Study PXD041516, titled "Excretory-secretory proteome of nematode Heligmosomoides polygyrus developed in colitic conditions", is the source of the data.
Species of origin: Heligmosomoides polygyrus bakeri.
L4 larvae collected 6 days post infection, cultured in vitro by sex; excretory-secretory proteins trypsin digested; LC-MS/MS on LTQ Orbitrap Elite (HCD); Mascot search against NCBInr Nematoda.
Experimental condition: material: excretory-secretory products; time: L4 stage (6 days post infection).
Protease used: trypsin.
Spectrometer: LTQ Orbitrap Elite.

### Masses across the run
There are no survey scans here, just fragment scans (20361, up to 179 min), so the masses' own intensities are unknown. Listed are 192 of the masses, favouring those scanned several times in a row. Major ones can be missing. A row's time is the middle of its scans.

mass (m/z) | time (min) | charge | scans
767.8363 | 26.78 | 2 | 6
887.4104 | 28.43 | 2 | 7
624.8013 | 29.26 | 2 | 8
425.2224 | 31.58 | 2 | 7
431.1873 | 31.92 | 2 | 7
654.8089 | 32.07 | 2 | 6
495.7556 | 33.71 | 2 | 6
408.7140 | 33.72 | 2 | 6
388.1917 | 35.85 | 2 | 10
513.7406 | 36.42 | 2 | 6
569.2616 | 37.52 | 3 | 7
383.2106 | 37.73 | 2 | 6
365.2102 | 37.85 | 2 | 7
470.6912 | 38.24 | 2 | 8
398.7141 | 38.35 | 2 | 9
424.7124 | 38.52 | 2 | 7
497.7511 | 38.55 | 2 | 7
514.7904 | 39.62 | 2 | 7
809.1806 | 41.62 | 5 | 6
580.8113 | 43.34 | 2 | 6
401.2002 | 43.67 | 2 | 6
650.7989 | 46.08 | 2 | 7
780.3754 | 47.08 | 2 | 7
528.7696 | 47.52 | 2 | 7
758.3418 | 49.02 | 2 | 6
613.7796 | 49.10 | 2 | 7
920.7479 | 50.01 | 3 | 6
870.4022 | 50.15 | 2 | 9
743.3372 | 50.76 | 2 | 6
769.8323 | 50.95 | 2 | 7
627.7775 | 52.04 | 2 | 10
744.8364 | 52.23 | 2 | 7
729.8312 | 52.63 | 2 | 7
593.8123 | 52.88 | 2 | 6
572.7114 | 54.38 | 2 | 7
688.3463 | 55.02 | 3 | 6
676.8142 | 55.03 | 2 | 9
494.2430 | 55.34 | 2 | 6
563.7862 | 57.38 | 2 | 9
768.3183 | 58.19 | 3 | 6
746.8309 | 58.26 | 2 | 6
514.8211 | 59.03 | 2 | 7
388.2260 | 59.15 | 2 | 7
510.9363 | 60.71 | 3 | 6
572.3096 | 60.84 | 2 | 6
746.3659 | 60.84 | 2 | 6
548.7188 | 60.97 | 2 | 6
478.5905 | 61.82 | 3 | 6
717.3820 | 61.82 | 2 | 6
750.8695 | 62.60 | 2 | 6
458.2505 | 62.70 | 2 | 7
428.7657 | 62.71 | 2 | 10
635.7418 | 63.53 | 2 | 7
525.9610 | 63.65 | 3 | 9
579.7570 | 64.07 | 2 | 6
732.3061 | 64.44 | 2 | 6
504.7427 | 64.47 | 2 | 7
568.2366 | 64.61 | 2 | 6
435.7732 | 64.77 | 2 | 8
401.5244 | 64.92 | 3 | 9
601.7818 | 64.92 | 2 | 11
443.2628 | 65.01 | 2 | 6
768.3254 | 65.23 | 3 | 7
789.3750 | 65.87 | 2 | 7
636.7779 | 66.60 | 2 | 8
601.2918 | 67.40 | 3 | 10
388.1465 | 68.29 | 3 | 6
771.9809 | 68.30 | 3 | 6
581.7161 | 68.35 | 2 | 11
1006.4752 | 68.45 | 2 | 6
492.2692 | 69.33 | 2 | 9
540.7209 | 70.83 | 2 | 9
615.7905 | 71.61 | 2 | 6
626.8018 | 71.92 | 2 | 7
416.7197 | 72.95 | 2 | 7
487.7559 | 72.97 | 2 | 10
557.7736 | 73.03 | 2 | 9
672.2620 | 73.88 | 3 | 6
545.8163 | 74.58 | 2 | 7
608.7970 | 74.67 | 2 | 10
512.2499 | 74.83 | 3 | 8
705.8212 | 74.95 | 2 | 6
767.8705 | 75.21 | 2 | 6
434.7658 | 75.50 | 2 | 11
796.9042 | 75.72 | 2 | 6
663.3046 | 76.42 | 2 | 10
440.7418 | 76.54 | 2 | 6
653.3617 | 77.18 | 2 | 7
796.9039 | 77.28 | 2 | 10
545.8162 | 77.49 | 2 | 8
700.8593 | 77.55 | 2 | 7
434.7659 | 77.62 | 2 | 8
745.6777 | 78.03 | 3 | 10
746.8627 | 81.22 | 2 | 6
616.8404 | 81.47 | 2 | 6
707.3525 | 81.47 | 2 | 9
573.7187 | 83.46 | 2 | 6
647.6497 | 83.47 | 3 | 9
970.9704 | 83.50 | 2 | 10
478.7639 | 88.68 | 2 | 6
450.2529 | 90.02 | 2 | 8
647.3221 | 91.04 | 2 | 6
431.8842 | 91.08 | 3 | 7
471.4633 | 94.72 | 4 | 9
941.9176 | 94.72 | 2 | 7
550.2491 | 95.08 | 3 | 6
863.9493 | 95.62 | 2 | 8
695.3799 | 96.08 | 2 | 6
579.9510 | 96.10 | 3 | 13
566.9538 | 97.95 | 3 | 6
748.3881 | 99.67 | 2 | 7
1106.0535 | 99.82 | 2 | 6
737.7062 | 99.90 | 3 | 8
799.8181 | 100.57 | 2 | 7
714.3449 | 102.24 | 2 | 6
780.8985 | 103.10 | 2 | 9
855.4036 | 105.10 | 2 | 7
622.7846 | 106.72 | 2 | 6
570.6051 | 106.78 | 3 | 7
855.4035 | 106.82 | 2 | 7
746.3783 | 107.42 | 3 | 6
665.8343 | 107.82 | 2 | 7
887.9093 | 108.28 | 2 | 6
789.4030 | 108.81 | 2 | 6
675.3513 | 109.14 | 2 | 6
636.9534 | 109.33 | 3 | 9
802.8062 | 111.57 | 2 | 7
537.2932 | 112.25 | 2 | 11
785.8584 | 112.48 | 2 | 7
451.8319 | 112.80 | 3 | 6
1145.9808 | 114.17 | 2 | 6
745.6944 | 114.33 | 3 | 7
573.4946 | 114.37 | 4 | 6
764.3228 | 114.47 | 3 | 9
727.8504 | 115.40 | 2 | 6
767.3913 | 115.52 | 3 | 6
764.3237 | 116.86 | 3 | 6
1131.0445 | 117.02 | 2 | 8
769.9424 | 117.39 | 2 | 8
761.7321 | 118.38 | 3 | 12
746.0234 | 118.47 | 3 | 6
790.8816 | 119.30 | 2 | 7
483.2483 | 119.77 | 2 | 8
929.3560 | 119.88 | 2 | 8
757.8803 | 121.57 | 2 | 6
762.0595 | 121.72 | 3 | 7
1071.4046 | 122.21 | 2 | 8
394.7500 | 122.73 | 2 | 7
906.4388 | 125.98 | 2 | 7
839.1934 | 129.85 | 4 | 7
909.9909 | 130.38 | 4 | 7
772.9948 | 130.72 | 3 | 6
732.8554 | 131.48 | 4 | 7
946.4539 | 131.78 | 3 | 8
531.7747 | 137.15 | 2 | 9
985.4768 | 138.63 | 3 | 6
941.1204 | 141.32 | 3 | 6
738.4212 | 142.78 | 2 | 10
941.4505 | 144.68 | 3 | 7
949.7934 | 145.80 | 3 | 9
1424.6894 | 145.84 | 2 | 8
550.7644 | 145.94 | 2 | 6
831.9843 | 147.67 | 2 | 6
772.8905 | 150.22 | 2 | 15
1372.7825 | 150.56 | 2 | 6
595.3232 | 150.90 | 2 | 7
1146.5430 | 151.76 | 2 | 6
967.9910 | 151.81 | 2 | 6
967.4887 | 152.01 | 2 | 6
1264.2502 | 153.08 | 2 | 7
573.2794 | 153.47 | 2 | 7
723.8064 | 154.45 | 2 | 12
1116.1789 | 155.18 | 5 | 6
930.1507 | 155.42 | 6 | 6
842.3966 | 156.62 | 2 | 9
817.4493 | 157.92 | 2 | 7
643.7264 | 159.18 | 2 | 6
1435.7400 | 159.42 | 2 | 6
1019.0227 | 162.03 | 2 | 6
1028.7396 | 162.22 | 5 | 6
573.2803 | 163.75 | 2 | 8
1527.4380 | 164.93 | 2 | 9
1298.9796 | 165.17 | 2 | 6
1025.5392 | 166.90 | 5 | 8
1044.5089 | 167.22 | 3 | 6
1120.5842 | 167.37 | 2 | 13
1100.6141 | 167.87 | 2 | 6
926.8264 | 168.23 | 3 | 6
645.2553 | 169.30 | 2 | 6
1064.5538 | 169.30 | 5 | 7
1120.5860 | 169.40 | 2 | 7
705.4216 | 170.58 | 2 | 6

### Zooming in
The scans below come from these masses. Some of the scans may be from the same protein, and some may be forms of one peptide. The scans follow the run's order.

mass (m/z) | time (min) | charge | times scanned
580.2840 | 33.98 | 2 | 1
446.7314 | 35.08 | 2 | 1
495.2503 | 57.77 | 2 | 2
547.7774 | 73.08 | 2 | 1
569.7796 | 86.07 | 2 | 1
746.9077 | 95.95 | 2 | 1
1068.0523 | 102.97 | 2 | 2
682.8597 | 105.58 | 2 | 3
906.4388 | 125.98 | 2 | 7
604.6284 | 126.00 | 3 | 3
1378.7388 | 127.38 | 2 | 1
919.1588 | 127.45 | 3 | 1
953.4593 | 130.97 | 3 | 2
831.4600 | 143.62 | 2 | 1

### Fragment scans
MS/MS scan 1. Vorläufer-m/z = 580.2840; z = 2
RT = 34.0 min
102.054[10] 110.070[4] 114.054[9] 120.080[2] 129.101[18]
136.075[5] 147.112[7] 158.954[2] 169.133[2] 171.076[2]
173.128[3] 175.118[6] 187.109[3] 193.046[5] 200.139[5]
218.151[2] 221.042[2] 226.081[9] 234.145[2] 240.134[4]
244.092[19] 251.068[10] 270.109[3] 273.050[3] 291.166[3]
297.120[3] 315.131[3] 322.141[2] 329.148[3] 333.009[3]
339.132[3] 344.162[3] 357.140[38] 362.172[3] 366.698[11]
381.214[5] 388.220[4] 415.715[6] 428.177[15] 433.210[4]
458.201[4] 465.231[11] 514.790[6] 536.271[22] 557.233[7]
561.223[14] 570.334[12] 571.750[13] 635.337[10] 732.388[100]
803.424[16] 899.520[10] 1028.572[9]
Candidates, best first: {"(+42.01)-AENAPVASSGSK": 0.99}
Annotated peaks: [(102.054, "immonium E"), (114.054, "b1"), (129.101, "y1-H2O"), (147.112, "y1"), (226.081, "int. EN-H2O"), (234.145, "y2"), (244.092, "int. EN"), (291.166, "y3"), (297.120, "int. ENA-H2O"), (315.131, "int. ENA"), (329.148, "a3"), (339.132, "b3-H2O"), (357.140, "b3"), (366.698, "y8²⁺"), (428.177, "b4"), (465.231, "y5"), (536.271, "y6"), (635.337, "y7"), (732.388, "y8"), (803.424, "y9")]

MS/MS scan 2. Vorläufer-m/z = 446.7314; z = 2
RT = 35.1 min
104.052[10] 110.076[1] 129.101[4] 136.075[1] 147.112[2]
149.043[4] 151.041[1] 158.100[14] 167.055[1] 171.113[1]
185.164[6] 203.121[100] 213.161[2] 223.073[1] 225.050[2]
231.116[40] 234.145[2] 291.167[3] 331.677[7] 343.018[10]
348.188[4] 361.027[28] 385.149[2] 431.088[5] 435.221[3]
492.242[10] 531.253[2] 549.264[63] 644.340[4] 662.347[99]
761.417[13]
Candidates, best first: {"MVIGGSGGSK": 0.99}
Annotated peaks: [(104.052, "immonium M"), (129.101, "y1-H2O"), (147.112, "y1"), (171.113, "int. IG"), (185.164, "int. VI-CO"), (203.121, "a2"), (213.161, "int. VI"), (231.116, "b2"), (234.145, "y2"), (291.167, "y3"), (331.677, "y8²⁺"), (348.188, "y4"), (435.221, "y5"), (492.242, "y6"), (531.253, "y7-H2O"), (549.264, "y7"), (644.340, "y8-H2O"), (662.347, "y8"), (761.417, "y9")]

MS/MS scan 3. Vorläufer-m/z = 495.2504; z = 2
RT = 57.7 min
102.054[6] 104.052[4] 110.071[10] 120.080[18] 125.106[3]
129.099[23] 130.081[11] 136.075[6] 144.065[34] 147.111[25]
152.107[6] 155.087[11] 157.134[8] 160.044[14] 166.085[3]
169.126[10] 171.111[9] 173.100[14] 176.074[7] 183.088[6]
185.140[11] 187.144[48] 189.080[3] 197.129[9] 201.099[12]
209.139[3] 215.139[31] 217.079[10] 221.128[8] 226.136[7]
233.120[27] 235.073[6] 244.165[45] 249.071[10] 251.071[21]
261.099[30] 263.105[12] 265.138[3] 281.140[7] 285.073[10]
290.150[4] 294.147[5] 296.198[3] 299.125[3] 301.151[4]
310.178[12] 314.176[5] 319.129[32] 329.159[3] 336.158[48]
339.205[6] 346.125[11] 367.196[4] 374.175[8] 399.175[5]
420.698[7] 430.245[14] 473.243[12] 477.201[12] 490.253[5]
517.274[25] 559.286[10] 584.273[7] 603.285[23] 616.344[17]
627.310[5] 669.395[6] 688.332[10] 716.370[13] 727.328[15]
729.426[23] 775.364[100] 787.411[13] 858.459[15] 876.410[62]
Candidates, best first: {"LTSEEWPK": 0.99}
Annotated peaks: [(102.054, "immonium E"), (147.111, "y1"), (187.144, "a2"), (197.129, "b2-H2O"), (215.139, "b2"), (244.165, "y2"), (336.158, "y5-NH3²⁺"), (346.125, "int. SEE"), (430.245, "y3"), (559.286, "y4"), (688.332, "y5"), (775.364, "y6"), (876.410, "y7")]

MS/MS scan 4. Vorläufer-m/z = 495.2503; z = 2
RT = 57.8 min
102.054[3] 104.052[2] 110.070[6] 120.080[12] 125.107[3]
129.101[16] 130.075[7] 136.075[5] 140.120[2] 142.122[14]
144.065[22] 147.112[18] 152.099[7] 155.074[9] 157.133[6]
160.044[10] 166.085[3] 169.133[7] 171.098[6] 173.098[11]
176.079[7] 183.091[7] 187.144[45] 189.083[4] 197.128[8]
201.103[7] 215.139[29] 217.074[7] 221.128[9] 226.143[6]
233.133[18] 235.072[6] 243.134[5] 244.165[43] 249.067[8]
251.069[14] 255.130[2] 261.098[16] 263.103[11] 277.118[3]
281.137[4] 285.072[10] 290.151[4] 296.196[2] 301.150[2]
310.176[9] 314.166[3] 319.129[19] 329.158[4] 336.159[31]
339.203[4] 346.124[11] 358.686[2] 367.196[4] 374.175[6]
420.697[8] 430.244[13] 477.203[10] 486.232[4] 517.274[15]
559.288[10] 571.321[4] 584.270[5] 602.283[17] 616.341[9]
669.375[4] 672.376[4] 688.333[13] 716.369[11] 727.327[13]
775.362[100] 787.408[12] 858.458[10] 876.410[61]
Same precursor as scan 3 and at about the same time. The peaks in common include that scan's b2, y1, y2, y3, y4, y5, y6 and y7.
Candidates, best first: {"LTSEEWPK": 0.99}
Annotated peaks: [(102.054, "immonium E"), (129.101, "y1-H2O"), (147.112, "y1"), (187.144, "a2"), (197.128, "b2-H2O"), (215.139, "b2"), (244.165, "y2"), (336.159, "y5-NH3²⁺"), (346.124, "int. SEE"), (430.244, "y3"), (559.288, "y4"), (688.333, "y5"), (775.362, "y6"), (876.410, "y7")]

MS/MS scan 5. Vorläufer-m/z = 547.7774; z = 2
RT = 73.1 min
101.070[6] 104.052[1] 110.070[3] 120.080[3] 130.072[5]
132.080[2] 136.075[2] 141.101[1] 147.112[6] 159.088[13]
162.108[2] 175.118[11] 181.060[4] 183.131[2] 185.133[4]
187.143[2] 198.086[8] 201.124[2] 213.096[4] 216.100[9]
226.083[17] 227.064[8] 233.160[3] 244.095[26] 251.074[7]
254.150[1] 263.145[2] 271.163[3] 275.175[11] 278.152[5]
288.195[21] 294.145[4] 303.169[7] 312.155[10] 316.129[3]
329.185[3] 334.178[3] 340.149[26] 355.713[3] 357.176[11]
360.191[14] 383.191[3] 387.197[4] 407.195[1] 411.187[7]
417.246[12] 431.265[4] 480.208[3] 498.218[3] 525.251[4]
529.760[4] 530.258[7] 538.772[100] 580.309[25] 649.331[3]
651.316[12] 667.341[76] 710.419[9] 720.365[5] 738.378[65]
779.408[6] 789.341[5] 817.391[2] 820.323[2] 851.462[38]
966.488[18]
Candidates, best first: {"QDLASYELR": 0.99}
Annotated peaks: [(101.070, "a1"), (136.075, "immonium Y"), (175.118, "y1"), (216.100, "a2"), (226.083, "b2-H2O"), (227.064, "b2-NH3"), (244.095, "b2"), (329.185, "a3"), (334.178, "y5²⁺"), (340.149, "b3-NH3"), (357.176, "b3"), (411.187, "b4-NH3"), (417.246, "y3"), (498.218, "b5-NH3"), (538.772, "p-H2O²⁺"), (580.309, "y4"), (649.331, "y5-H2O"), (667.341, "y5"), (720.365, "y6-H2O"), (738.378, "y6"), (789.341, "b7-H2O"), (851.462, "y7"), (966.488, "y8")]

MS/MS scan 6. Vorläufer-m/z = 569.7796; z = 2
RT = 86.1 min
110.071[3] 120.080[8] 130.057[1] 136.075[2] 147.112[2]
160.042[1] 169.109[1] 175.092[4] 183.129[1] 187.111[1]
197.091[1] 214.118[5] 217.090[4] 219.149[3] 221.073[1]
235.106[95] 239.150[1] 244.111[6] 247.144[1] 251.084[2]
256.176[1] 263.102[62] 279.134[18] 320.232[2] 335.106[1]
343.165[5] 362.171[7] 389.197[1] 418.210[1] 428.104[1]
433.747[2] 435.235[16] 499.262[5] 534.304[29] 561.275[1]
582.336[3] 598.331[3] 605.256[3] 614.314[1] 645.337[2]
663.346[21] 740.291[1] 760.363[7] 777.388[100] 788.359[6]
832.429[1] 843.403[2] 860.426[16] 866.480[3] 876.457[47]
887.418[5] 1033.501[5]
Candidates, best first: {"DFVNEVRPY": 0.99}
Annotated peaks: [(120.080, "immonium F"), (136.075, "immonium Y"), (214.118, "int. VN"), (219.149, "int. FV-CO"), (235.106, "a2"), (247.144, "int. FV"), (256.176, "int. VR"), (263.102, "b2"), (279.134, "y2"), (362.171, "b3"), (389.197, "y6²⁺"), (418.210, "y3-NH3"), (435.235, "y3"), (499.262, "int. NEVR"), (534.304, "y4"), (605.256, "b5"), (645.337, "y5-H2O"), (663.346, "y5"), (760.363, "y6-NH3"), (777.388, "y6"), (832.429, "a7"), (843.403, "b7-NH3"), (860.426, "b7"), (876.457, "y7")]

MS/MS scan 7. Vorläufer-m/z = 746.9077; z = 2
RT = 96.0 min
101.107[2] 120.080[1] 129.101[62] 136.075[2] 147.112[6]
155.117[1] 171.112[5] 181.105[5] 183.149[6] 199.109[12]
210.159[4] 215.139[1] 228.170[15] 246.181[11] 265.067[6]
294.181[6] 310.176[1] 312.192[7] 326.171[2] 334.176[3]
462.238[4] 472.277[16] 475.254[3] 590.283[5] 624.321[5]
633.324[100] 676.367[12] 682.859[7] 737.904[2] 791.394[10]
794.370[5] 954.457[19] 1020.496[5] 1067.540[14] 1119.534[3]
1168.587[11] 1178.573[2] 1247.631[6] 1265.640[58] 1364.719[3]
Candidates, best first: {"KVPTLYDGFPEVK": 0.99}
Annotated peaks: [(101.107, "a1"), (120.080, "immonium F"), (129.101, "y1-H2O"), (136.075, "immonium Y"), (147.112, "y1"), (171.112, "int. PT-CO"), (199.109, "int. PT"), (210.159, "b2-H2O"), (215.139, "int. TL"), (228.170, "b2"), (246.181, "y2"), (294.181, "int. PTL-H2O"), (312.192, "int. PTL"), (326.171, "int. PEV"), (472.277, "y4"), (475.254, "int. PTLY"), (590.283, "int. PTLYD"), (624.321, "b11²⁺"), (633.324, "y11²⁺"), (676.367, "y6"), (682.859, "y12²⁺"), (737.904, "p-H2O²⁺"), (791.394, "y7"), (954.457, "y8"), (1067.540, "y9"), (1168.587, "y10"), (1247.631, "b11"), (1265.640, "y11"), (1364.719, "y12")]

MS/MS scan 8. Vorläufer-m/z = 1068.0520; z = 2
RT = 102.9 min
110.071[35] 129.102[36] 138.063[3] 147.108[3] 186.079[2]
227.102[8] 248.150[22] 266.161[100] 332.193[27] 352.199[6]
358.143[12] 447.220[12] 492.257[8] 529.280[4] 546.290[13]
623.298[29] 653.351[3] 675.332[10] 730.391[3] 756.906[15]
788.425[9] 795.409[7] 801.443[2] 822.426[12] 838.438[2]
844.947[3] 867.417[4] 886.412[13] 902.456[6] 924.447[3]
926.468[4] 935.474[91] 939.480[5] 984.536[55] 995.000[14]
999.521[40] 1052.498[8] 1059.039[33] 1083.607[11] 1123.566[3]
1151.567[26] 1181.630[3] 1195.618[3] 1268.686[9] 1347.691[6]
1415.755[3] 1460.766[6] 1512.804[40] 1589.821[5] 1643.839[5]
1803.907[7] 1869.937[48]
Candidates, best first: {"HKPEMPFGQVPVLEVDGQK": 0.99}
Annotated peaks: [(110.071, "immonium H"), (129.102, "y1-H2O"), (227.102, "int. PE"), (248.150, "b2-H2O"), (266.161, "b2"), (332.193, "y3"), (358.143, "int. PEM"), (447.220, "y4"), (492.257, "b4"), (529.280, "int. PFGQV"), (546.290, "y5"), (623.298, "b5"), (653.351, "int. PVLEVD"), (675.332, "y6"), (756.906, "y14²⁺"), (795.409, "b14²⁺"), (822.426, "y15²⁺"), (844.947, "b15²⁺"), (867.417, "b7"), (902.456, "b16²⁺"), (924.447, "b8"), (926.468, "y17-H2O²⁺"), (935.474, "y17²⁺"), (984.536, "y9"), (995.000, "b18²⁺"), (999.521, "y18²⁺"), (1052.498, "b9"), (1059.039, "p-H2O²⁺"), (1083.607, "y10"), (1123.566, "a10"), (1151.567, "b10"), (1268.686, "y12"), (1347.691, "b12"), (1415.755, "y13"), (1460.766, "b13"), (1512.804, "y14"), (1589.821, "b14"), (1643.839, "y15"), (1803.907, "b16"), (1869.937, "y17")]

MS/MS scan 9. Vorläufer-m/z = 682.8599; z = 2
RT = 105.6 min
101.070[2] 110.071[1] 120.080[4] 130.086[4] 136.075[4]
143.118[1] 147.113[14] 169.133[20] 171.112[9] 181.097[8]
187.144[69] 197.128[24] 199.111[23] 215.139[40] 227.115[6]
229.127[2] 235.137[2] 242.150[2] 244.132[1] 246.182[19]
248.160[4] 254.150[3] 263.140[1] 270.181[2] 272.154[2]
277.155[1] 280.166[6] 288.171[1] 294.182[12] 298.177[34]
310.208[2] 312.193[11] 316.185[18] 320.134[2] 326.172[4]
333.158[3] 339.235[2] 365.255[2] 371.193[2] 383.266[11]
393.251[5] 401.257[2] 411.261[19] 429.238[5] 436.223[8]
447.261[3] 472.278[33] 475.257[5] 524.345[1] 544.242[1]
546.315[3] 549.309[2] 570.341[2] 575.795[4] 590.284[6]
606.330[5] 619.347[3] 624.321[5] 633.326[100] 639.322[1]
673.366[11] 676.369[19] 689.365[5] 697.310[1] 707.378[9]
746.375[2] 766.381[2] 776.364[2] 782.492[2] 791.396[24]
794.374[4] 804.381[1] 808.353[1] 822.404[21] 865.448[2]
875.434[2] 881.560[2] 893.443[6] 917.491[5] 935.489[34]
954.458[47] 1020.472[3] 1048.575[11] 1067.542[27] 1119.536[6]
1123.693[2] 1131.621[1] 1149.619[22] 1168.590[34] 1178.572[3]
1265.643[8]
Against scan 7, this peptide measures about 128.10 Da lighter. The peaks in common include scan 7's y4, y6, y7, y8, y9, y10, y11 and y11²⁺. Shifted by that mass: scan 7's b11 to 1119.536 (b10 here).
Candidates, best first: {"VPTLYDGFPEVK": 0.99}
Annotated peaks: [(120.080, "immonium F"), (130.086, "y1-NH3"), (136.075, "immonium Y"), (147.113, "y1"), (169.133, "a2"), (187.144, "int. TL-CO"), (197.128, "b2"), (215.139, "int. TL"), (246.182, "y2"), (270.181, "a3"), (277.155, "int. LY"), (280.166, "b3-H2O"), (294.182, "int. PTL-H2O"), (298.177, "b3"), (312.193, "int. PTL"), (326.172, "int. PEV"), (383.266, "a4"), (393.251, "b4-H2O"), (411.261, "b4"), (472.278, "y4"), (475.257, "int. PTLY"), (575.795, "y10-H2O²⁺"), (590.284, "int. PTLYD"), (619.347, "y5"), (624.321, "y11-H2O²⁺"), (633.326, "y11²⁺"), (676.369, "y6"), (746.375, "b7"), (791.396, "y7"), (865.448, "a8"), (875.434, "b8-H2O"), (893.443, "b8"), (954.458, "y8"), (1067.542, "y9"), (1119.536, "b10"), (1168.590, "y10"), (1265.643, "y11")]

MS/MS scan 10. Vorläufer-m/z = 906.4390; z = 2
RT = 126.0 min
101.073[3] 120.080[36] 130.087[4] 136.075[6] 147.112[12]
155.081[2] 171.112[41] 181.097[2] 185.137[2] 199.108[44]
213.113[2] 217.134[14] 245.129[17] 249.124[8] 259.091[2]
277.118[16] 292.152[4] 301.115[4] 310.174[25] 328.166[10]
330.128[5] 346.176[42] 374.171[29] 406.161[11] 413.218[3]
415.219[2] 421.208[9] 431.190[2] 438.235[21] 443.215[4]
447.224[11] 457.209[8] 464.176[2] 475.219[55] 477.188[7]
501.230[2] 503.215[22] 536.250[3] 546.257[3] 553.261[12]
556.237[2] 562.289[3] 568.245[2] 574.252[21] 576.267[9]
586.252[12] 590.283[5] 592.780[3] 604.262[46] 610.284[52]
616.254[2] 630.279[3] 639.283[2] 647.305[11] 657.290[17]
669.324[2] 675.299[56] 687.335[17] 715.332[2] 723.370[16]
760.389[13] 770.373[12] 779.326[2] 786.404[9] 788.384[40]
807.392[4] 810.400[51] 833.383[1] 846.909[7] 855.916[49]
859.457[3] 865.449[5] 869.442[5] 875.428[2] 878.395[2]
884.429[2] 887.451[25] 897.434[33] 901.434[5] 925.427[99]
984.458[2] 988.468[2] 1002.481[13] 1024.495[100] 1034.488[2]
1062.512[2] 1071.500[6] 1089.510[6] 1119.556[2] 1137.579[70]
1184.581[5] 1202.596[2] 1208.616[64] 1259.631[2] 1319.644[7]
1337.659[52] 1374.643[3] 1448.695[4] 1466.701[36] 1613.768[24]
Candidates, best first: {"TPFEEALVDSIGDQYK": 0.99}
Annotated peaks: [(120.080, "immonium F"), (130.087, "y1-NH3"), (136.075, "immonium Y"), (147.112, "y1"), (171.112, "a2"), (181.097, "b2-H2O"), (199.108, "b2"), (217.134, "int. PF-CO"), (245.129, "int. PF"), (249.124, "int. FE-CO"), (259.091, "int. EE"), (277.118, "int. FE"), (301.115, "int. GDQ"), (310.174, "y2"), (328.166, "b3-H2O"), (330.128, "int. EEA"), (346.176, "b3"), (374.171, "int. PFE"), (406.161, "int. FEE"), (415.219, "int. LVDS"), (421.208, "y3-NH3"), (438.235, "y3"), (443.215, "int. EEAL"), (447.224, "a4"), (457.209, "b4-H2O"), (464.176, "int. GDQY"), (475.219, "b4"), (503.215, "int. PFEE"), (553.261, "y4"), (574.252, "int. PFEEA"), (576.267, "a5"), (586.252, "b5-H2O"), (604.262, "b5"), (610.284, "y5"), (647.305, "a6"), (657.290, "b6-H2O"), (675.299, "b6"), (687.335, "int. PFEEAL"), (723.370, "y6"), (760.389, "a7"), (770.373, "b7-H2O"), (788.384, "b7"), (807.392, "y14²⁺"), (810.400, "y7"), (846.909, "y15-H2O²⁺"), (855.916, "y15²⁺"), (859.457, "a8"), (869.442, "b8-H2O"), (887.451, "b8"), (897.434, "p-H2O²⁺"), (925.427, "y8"), (1002.481, "b9"), (1024.495, "y9"), (1071.500, "b10-H2O"), (1089.510, "b10"), (1137.579, "y10"), (1184.581, "b11-H2O"), (1202.596, "b11"), (1208.616, "y11"), (1319.644, "y12-H2O"), (1337.659, "y12"), (1374.643, "b13"), (1448.695, "y13-H2O"), (1466.701, "y13"), (1613.768, "y14")]

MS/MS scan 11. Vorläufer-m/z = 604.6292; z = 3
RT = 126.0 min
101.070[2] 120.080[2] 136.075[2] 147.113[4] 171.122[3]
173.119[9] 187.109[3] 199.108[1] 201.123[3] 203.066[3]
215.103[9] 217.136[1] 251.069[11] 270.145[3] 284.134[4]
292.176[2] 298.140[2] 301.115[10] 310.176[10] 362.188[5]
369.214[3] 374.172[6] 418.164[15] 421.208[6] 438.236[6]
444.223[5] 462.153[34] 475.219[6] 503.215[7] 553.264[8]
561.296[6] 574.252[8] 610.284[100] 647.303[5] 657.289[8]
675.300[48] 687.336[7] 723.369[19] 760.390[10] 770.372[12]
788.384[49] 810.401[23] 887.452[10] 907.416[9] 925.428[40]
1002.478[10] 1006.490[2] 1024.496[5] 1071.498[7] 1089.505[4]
Same neutral mass as scan 10, in a different charge state and at about the same time. Recurring here: scan 10's y2, y3, y4, y5, y6, y7, y8 and y9.
Candidates, best first: {"TPFEEALVDSIGDQYK": 0.99}
Annotated peaks: [(101.070, "immonium Q"), (120.080, "immonium F"), (136.075, "immonium Y"), (147.113, "y1"), (187.109, "int. VD-CO"), (199.108, "b2"), (201.123, "int. SI"), (203.066, "int. DS"), (215.103, "int. VD"), (301.115, "int. GDQ"), (310.176, "y2"), (362.188, "y6²⁺"), (374.172, "int. PFE"), (421.208, "y3-NH3"), (438.236, "y3"), (475.219, "b4"), (503.215, "int. PFEE"), (553.264, "y4"), (574.252, "int. PFEEA"), (610.284, "y5"), (647.303, "a6"), (657.289, "b6-H2O"), (675.300, "b6"), (687.336, "int. PFEEAL"), (723.369, "y6"), (760.390, "a7"), (770.372, "b7-H2O"), (788.384, "b7"), (810.401, "y7"), (887.452, "b8"), (907.416, "y8-H2O"), (925.428, "y8"), (1002.478, "b9"), (1006.490, "y9-H2O"), (1024.496, "y9"), (1071.498, "b10-H2O"), (1089.505, "b10")]

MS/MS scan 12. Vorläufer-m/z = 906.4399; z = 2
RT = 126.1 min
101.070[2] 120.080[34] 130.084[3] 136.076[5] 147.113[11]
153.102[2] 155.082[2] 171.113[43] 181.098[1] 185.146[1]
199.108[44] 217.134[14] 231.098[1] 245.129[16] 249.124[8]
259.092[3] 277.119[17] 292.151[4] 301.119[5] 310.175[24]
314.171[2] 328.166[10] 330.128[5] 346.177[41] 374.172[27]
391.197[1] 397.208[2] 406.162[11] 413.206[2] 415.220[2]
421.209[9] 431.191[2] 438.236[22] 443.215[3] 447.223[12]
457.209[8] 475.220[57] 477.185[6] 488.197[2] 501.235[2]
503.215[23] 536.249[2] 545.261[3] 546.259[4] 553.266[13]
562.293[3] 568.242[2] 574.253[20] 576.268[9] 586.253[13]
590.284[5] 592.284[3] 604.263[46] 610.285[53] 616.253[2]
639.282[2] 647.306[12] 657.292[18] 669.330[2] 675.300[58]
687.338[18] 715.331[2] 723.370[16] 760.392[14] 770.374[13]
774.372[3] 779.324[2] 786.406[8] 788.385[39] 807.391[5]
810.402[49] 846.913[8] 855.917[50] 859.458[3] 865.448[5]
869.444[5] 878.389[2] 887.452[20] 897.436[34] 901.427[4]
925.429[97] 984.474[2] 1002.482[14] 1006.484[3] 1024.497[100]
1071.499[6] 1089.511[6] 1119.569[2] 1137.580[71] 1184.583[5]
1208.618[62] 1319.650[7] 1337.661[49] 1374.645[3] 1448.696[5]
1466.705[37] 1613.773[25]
The same neutral mass as scan 11, in a different charge state and at about the same time. Shared peaks include scan 11's y2, y3, y4, y5, y6, y7, y8 and y9.
Candidates, best first: {"TPFEEALVDSIGDQYK": 0.99}
Annotated peaks: [(101.070, "immonium Q"), (120.080, "immonium F"), (136.076, "immonium Y"), (147.113, "y1"), (171.113, "a2"), (181.098, "b2-H2O"), (199.108, "b2"), (217.134, "int. PF-CO"), (231.098, "int. EE-CO"), (245.129, "int. PF"), (249.124, "int. FE-CO"), (259.092, "int. EE"), (277.119, "int. FE"), (310.175, "y2"), (314.171, "int. EAL"), (328.166, "b3-H2O"), (330.128, "int. EEA"), (346.177, "b3"), (374.172, "int. PFE"), (406.162, "int. FEE"), (415.220, "int. LVDS"), (421.209, "y3-NH3"), (438.236, "y3"), (443.215, "int. EEAL"), (447.223, "a4"), (457.209, "b4-H2O"), (475.220, "b4"), (503.215, "int. PFEE"), (553.266, "y4"), (574.253, "int. PFEEA"), (576.268, "a5"), (586.253, "b5-H2O"), (604.263, "b5"), (610.285, "y5"), (647.306, "a6"), (657.292, "b6-H2O"), (669.330, "y12²⁺"), (675.300, "b6"), (687.338, "int. PFEEAL"), (723.370, "y6"), (760.392, "a7"), (770.374, "b7-H2O"), (788.385, "b7"), (807.391, "y14²⁺"), (810.402, "y7"), (846.913, "y15-H2O²⁺"), (855.917, "y15²⁺"), (859.458, "a8"), (869.444, "b8-H2O"), (887.452, "b8"), (897.436, "p-H2O²⁺"), (925.429, "y8"), (984.474, "b9-H2O"), (1002.482, "b9"), (1006.484, "y9-H2O"), (1024.497, "y9"), (1071.499, "b10-H2O"), (1089.511, "b10"), (1119.569, "y10-H2O"), (1137.580, "y10"), (1184.583, "b11-H2O"), (1208.618, "y11"), (1319.650, "y12-H2O"), (1337.661, "y12"), (1374.645, "b13"), (1448.696, "y13-H2O"), (1466.705, "y13"), (1613.773, "y14")]

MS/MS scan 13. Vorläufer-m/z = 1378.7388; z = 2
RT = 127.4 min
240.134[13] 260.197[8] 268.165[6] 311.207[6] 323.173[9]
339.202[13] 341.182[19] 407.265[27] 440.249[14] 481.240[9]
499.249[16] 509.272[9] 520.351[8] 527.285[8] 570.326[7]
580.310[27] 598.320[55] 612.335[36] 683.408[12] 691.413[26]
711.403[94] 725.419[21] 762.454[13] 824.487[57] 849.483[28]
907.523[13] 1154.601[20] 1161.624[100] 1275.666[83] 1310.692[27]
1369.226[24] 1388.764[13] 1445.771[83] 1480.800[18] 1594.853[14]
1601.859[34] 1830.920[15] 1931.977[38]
Candidates, best first: {"VPAATSAIITNDGVGINPSQSAGNIFLK at M+1": 0.99}
Annotated peaks: [(240.134, "int. PAA"), (260.197, "y2"), (268.165, "b3"), (311.207, "a4"), (339.202, "b4"), (341.182, "int. PAAT"), (407.265, "y3"), (440.249, "b5"), (499.249, "int. PAATSA"), (509.272, "b6-H2O"), (520.351, "y4"), (527.285, "b6"), (570.326, "a7"), (580.310, "b7-H2O"), (598.320, "b7"), (683.408, "a8"), (691.413, "y6"), (711.403, "b8"), (762.454, "y7"), (824.487, "b9"), (849.483, "y8"), (907.523, "b10-H2O"), (1154.601, "b12"), (1161.624, "y11"), (1275.666, "y12"), (1310.692, "b14"), (1369.226, "p-H2O²⁺"), (1388.764, "y13"), (1445.771, "y14"), (1480.800, "b16"), (1594.853, "b17"), (1601.859, "y16"), (1830.920, "y18"), (1931.977, "y19")]

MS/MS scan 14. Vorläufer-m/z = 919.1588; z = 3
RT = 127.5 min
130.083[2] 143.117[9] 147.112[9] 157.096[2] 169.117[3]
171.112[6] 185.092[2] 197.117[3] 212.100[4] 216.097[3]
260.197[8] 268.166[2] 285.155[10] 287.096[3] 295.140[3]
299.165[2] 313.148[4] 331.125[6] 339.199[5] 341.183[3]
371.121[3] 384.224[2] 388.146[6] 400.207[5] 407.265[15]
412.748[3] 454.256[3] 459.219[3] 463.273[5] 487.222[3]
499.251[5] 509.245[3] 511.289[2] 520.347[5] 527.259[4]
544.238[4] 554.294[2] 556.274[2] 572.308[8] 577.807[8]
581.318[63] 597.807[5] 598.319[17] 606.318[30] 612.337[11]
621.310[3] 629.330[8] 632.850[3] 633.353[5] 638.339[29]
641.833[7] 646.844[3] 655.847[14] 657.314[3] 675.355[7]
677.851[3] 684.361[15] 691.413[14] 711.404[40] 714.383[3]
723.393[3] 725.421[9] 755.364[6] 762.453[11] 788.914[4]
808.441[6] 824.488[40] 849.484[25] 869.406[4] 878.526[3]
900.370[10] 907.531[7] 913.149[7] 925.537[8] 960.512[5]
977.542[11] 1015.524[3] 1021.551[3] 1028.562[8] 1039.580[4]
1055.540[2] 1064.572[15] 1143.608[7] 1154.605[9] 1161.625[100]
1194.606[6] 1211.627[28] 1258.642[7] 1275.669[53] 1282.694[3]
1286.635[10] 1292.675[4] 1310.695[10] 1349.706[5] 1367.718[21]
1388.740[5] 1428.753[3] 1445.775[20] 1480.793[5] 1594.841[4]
Candidates, best first: {"PVAATSAIITNDGVGINPSQSAGNIFLK": 0.40, "VPAATSAIITNDGVGINPSQSAGNIFLK": 0.35}
Annotated peaks, assuming the first: [(143.117, "int. VA-CO"), (147.112, "y1"), (157.096, "int. GV"), (171.112, "int. VA"), (185.092, "int. PS"), (216.097, "int. TN"), (260.197, "y2"), (268.166, "b3"), (285.155, "int. GIN"), (287.096, "int. NDG"), (331.125, "int. TND"), (339.199, "b4"), (384.224, "int. VGIN"), (388.146, "int. TNDG"), (407.265, "y3"), (520.347, "y4"), (572.308, "y11-H2O²⁺"), (581.318, "y11²⁺"), (598.319, "b7"), (629.330, "y12-H2O²⁺"), (638.339, "y12²⁺"), (691.413, "y6"), (711.404, "b8"), (714.383, "y14-H2O²⁺"), (723.393, "y14²⁺"), (762.453, "y7"), (824.488, "b9"), (849.484, "y8"), (907.531, "b10-H2O"), (913.149, "p-H2O³⁺"), (925.537, "b10"), (960.512, "y9-NH3"), (977.542, "y9"), (1039.580, "b11"), (1064.572, "y10"), (1143.608, "y11-H2O"), (1154.605, "b12"), (1161.625, "y11"), (1194.606, "b13-NH3"), (1211.627, "b13"), (1258.642, "y12-NH3"), (1275.669, "y12"), (1282.694, "a14"), (1292.675, "b14-H2O"), (1310.695, "b14"), (1349.706, "b15-H2O"), (1367.718, "b15"), (1428.753, "y14-NH3"), (1445.775, "y14"), (1480.793, "b16"), (1594.841, "b17")]

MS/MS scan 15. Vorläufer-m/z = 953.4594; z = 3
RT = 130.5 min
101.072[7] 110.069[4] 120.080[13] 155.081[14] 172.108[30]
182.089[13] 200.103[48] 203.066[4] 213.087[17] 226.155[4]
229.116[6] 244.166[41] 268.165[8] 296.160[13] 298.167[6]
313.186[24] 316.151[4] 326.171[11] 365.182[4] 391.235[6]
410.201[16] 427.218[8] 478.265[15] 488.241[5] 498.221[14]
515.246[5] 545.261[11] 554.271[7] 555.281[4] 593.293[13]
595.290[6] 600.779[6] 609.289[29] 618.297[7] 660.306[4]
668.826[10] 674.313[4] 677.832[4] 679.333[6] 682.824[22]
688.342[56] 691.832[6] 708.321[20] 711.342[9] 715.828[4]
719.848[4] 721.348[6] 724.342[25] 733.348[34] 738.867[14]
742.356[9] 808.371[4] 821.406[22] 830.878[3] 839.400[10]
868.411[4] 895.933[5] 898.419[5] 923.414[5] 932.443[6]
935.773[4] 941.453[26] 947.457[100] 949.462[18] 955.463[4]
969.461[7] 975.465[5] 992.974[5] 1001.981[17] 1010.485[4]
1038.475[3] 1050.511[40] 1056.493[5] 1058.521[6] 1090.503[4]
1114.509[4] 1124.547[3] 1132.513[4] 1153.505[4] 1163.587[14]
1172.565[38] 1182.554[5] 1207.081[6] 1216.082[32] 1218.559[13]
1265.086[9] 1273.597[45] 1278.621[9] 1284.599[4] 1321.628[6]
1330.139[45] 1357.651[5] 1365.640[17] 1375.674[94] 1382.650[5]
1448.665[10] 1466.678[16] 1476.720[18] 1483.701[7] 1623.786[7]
Candidates, best first: {"QAIDSPMLHNQFTPDITQIDDSFPK": 0.99}
Annotated peaks: [(101.072, "a1"), (110.069, "immonium H"), (120.080, "immonium F"), (172.108, "a2"), (182.089, "b2-H2O"), (200.103, "b2"), (203.066, "int. DS"), (213.087, "int. PD"), (226.155, "y2-H2O"), (244.166, "y2"), (296.160, "b3-NH3"), (313.186, "b3"), (316.151, "int. IDS"), (326.171, "int. PDI"), (391.235, "y3"), (410.201, "b4-H2O"), (427.218, "int. TPDI"), (478.265, "y4"), (488.241, "b9-H2O²⁺"), (498.221, "b5-NH3"), (515.246, "b5"), (545.261, "b10-H2O²⁺"), (554.271, "b10²⁺"), (555.281, "int. PDITQ"), (593.293, "y5"), (609.289, "b11-H2O²⁺"), (618.297, "b11²⁺"), (679.333, "y12-H2O²⁺"), (682.824, "b12-H2O²⁺"), (688.342, "y12²⁺"), (691.832, "b12²⁺"), (708.321, "y6"), (721.348, "int. PMLHNQ"), (733.348, "b13-H2O²⁺"), (738.867, "y13²⁺"), (742.356, "b13²⁺"), (821.406, "y7"), (839.400, "b8-NH3"), (895.933, "b16-H2O²⁺"), (932.443, "y8-NH3"), (947.457, "p-H2O³⁺"), (949.462, "y8"), (955.463, "b17²⁺"), (975.465, "b9-H2O"), (992.974, "y17-H2O²⁺"), (1001.981, "y17²⁺"), (1010.485, "b18-H2O²⁺"), (1050.511, "y9"), (1058.521, "y18²⁺"), (1090.503, "b10-NH3"), (1124.547, "b20-H2O²⁺"), (1163.587, "y10"), (1172.565, "y20²⁺"), (1182.554, "b21-NH3²⁺"), (1207.081, "y21-H2O²⁺"), (1216.082, "y21²⁺"), (1218.559, "b11-NH3"), (1265.086, "y22-NH3²⁺"), (1273.597, "y22²⁺"), (1278.621, "y11"), (1321.628, "y23-NH3²⁺"), (1330.139, "y23²⁺"), (1357.651, "y12-H2O"), (1375.674, "y12"), (1382.650, "b12"), (1466.678, "b13-NH3"), (1476.720, "y13"), (1483.701, "b13"), (1623.786, "y14")]

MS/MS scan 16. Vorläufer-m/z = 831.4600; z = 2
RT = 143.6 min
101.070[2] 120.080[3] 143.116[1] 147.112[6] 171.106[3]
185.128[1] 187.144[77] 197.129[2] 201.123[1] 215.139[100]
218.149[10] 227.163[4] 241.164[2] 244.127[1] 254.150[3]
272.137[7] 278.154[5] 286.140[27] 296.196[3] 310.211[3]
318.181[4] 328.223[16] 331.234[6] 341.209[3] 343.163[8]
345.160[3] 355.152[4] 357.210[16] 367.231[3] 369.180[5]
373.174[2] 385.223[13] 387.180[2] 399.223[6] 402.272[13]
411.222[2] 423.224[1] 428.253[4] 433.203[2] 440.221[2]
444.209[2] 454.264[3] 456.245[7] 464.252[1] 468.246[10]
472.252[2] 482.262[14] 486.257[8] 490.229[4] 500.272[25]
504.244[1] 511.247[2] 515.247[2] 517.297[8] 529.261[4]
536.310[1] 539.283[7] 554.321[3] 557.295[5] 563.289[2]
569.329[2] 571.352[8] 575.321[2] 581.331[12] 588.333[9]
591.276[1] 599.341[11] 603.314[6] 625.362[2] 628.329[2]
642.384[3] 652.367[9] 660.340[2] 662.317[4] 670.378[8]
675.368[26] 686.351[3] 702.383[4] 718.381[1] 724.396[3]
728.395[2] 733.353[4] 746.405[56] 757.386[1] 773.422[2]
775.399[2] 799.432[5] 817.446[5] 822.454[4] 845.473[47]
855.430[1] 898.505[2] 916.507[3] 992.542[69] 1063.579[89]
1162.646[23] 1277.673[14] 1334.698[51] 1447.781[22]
Candidates, best first: {"TLLGDVAFVASADALAK": 0.99}
Annotated peaks: [(120.080, "immonium F"), (147.112, "y1"), (185.128, "int. AL"), (187.144, "a2"), (197.129, "b2-H2O"), (201.123, "y2-NH3"), (215.139, "b2"), (218.149, "y2"), (286.140, "int. LGD"), (310.211, "b3-H2O"), (318.181, "int. VAF"), (328.223, "b3"), (331.234, "y3"), (343.163, "int. GDVA"), (367.231, "b4-H2O"), (399.223, "int. LLGD"), (402.272, "y4"), (482.262, "b5-H2O"), (500.272, "b5"), (517.297, "y5"), (581.331, "b6-H2O"), (588.333, "y6"), (599.341, "b6"), (642.384, "a7"), (652.367, "b7-H2O"), (670.378, "b7"), (675.368, "y7"), (724.396, "y15²⁺"), (728.395, "y8-H2O"), (746.405, "y8"), (799.432, "b8-H2O"), (817.446, "b8"), (822.454, "p-H2O²⁺"), (845.473, "y9"), (898.505, "b9-H2O"), (916.507, "b9"), (992.542, "y10"), (1063.579, "y11"), (1162.646, "y12"), (1277.673, "y13"), (1334.698, "y14"), (1447.781, "y15")]

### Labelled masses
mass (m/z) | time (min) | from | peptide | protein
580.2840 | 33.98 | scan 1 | (+42.01)-AENAPVASSGSK | Ubiquitin-fold modifier 1 (A0A183GJH7)
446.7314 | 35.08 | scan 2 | MVIGGSGGSK | Gamma-glutamyltranspeptidase (A0A3P8BLR6)
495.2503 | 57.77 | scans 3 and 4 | LTSEEWPK | glutathione transferase (A0A183FRS1)
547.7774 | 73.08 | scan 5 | QDLASYELR | Gamma-glutamyltranspeptidase (A0A3P8BLR6)
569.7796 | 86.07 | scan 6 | DFVNEVRPY | glutathione transferase (A0A183FRS1)
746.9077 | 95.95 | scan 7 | KVPTLYDGFPEVK | glutathione transferase (A0A183FRS1)
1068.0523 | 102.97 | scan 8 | HKPEMPFGQVPVLEVDGQK | glutathione transferase (A0A183FRS1)
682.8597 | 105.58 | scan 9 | VPTLYDGFPEVK | glutathione transferase (A0A183FRS1)
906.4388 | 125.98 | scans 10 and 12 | TPFEEALVDSIGDQYK | glutathione transferase (A0A183FRS1)
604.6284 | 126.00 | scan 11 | TPFEEALVDSIGDQYK | glutathione transferase (A0A183FRS1)
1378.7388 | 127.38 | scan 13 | VPAATSAIITNDGVGINPSQSAGNIFLK at M+1 | Ubiquitin-fold modifier 1 (A0A183GJH7)
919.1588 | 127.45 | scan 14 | PVAATSAIITNDGVGINPSQSAGNIFLK (only a guess) | -
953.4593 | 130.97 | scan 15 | QAIDSPMLHNQFTPDITQIDDSFPK | Gamma-glutamyltranspeptidase (A0A3P8BLR6)
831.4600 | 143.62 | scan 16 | TLLGDVAFVASADALAK | Gamma-glutamyltranspeptidase (A0A3P8BLR6)

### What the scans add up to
- Scans 1 and 13: 2 peptides of Ubiquitin-fold modifier 1 (HPBE_LOCUS22825, A0A183GJH7). These scans cover residues 2-13 and 52-79 of its 153 residues.
- Scans 2, 5, 15 and 16: 4 peptides of Gamma-glutamyltranspeptidase (HPBE_LOCUS16606, A0A3P8BLR6). These scans cover residues 4-12, 81-97, 190-199 and 220-244 of its 295 residues.
- Scans 3, 4, 6, 7, 8, 9, 10, 11 and 12: 6 peptides of glutathione transferase (HPBE_LOCUS10559, A0A183FRS1). These scans cover residues 34-60, 81-105 and 169-181 of its 205 residues.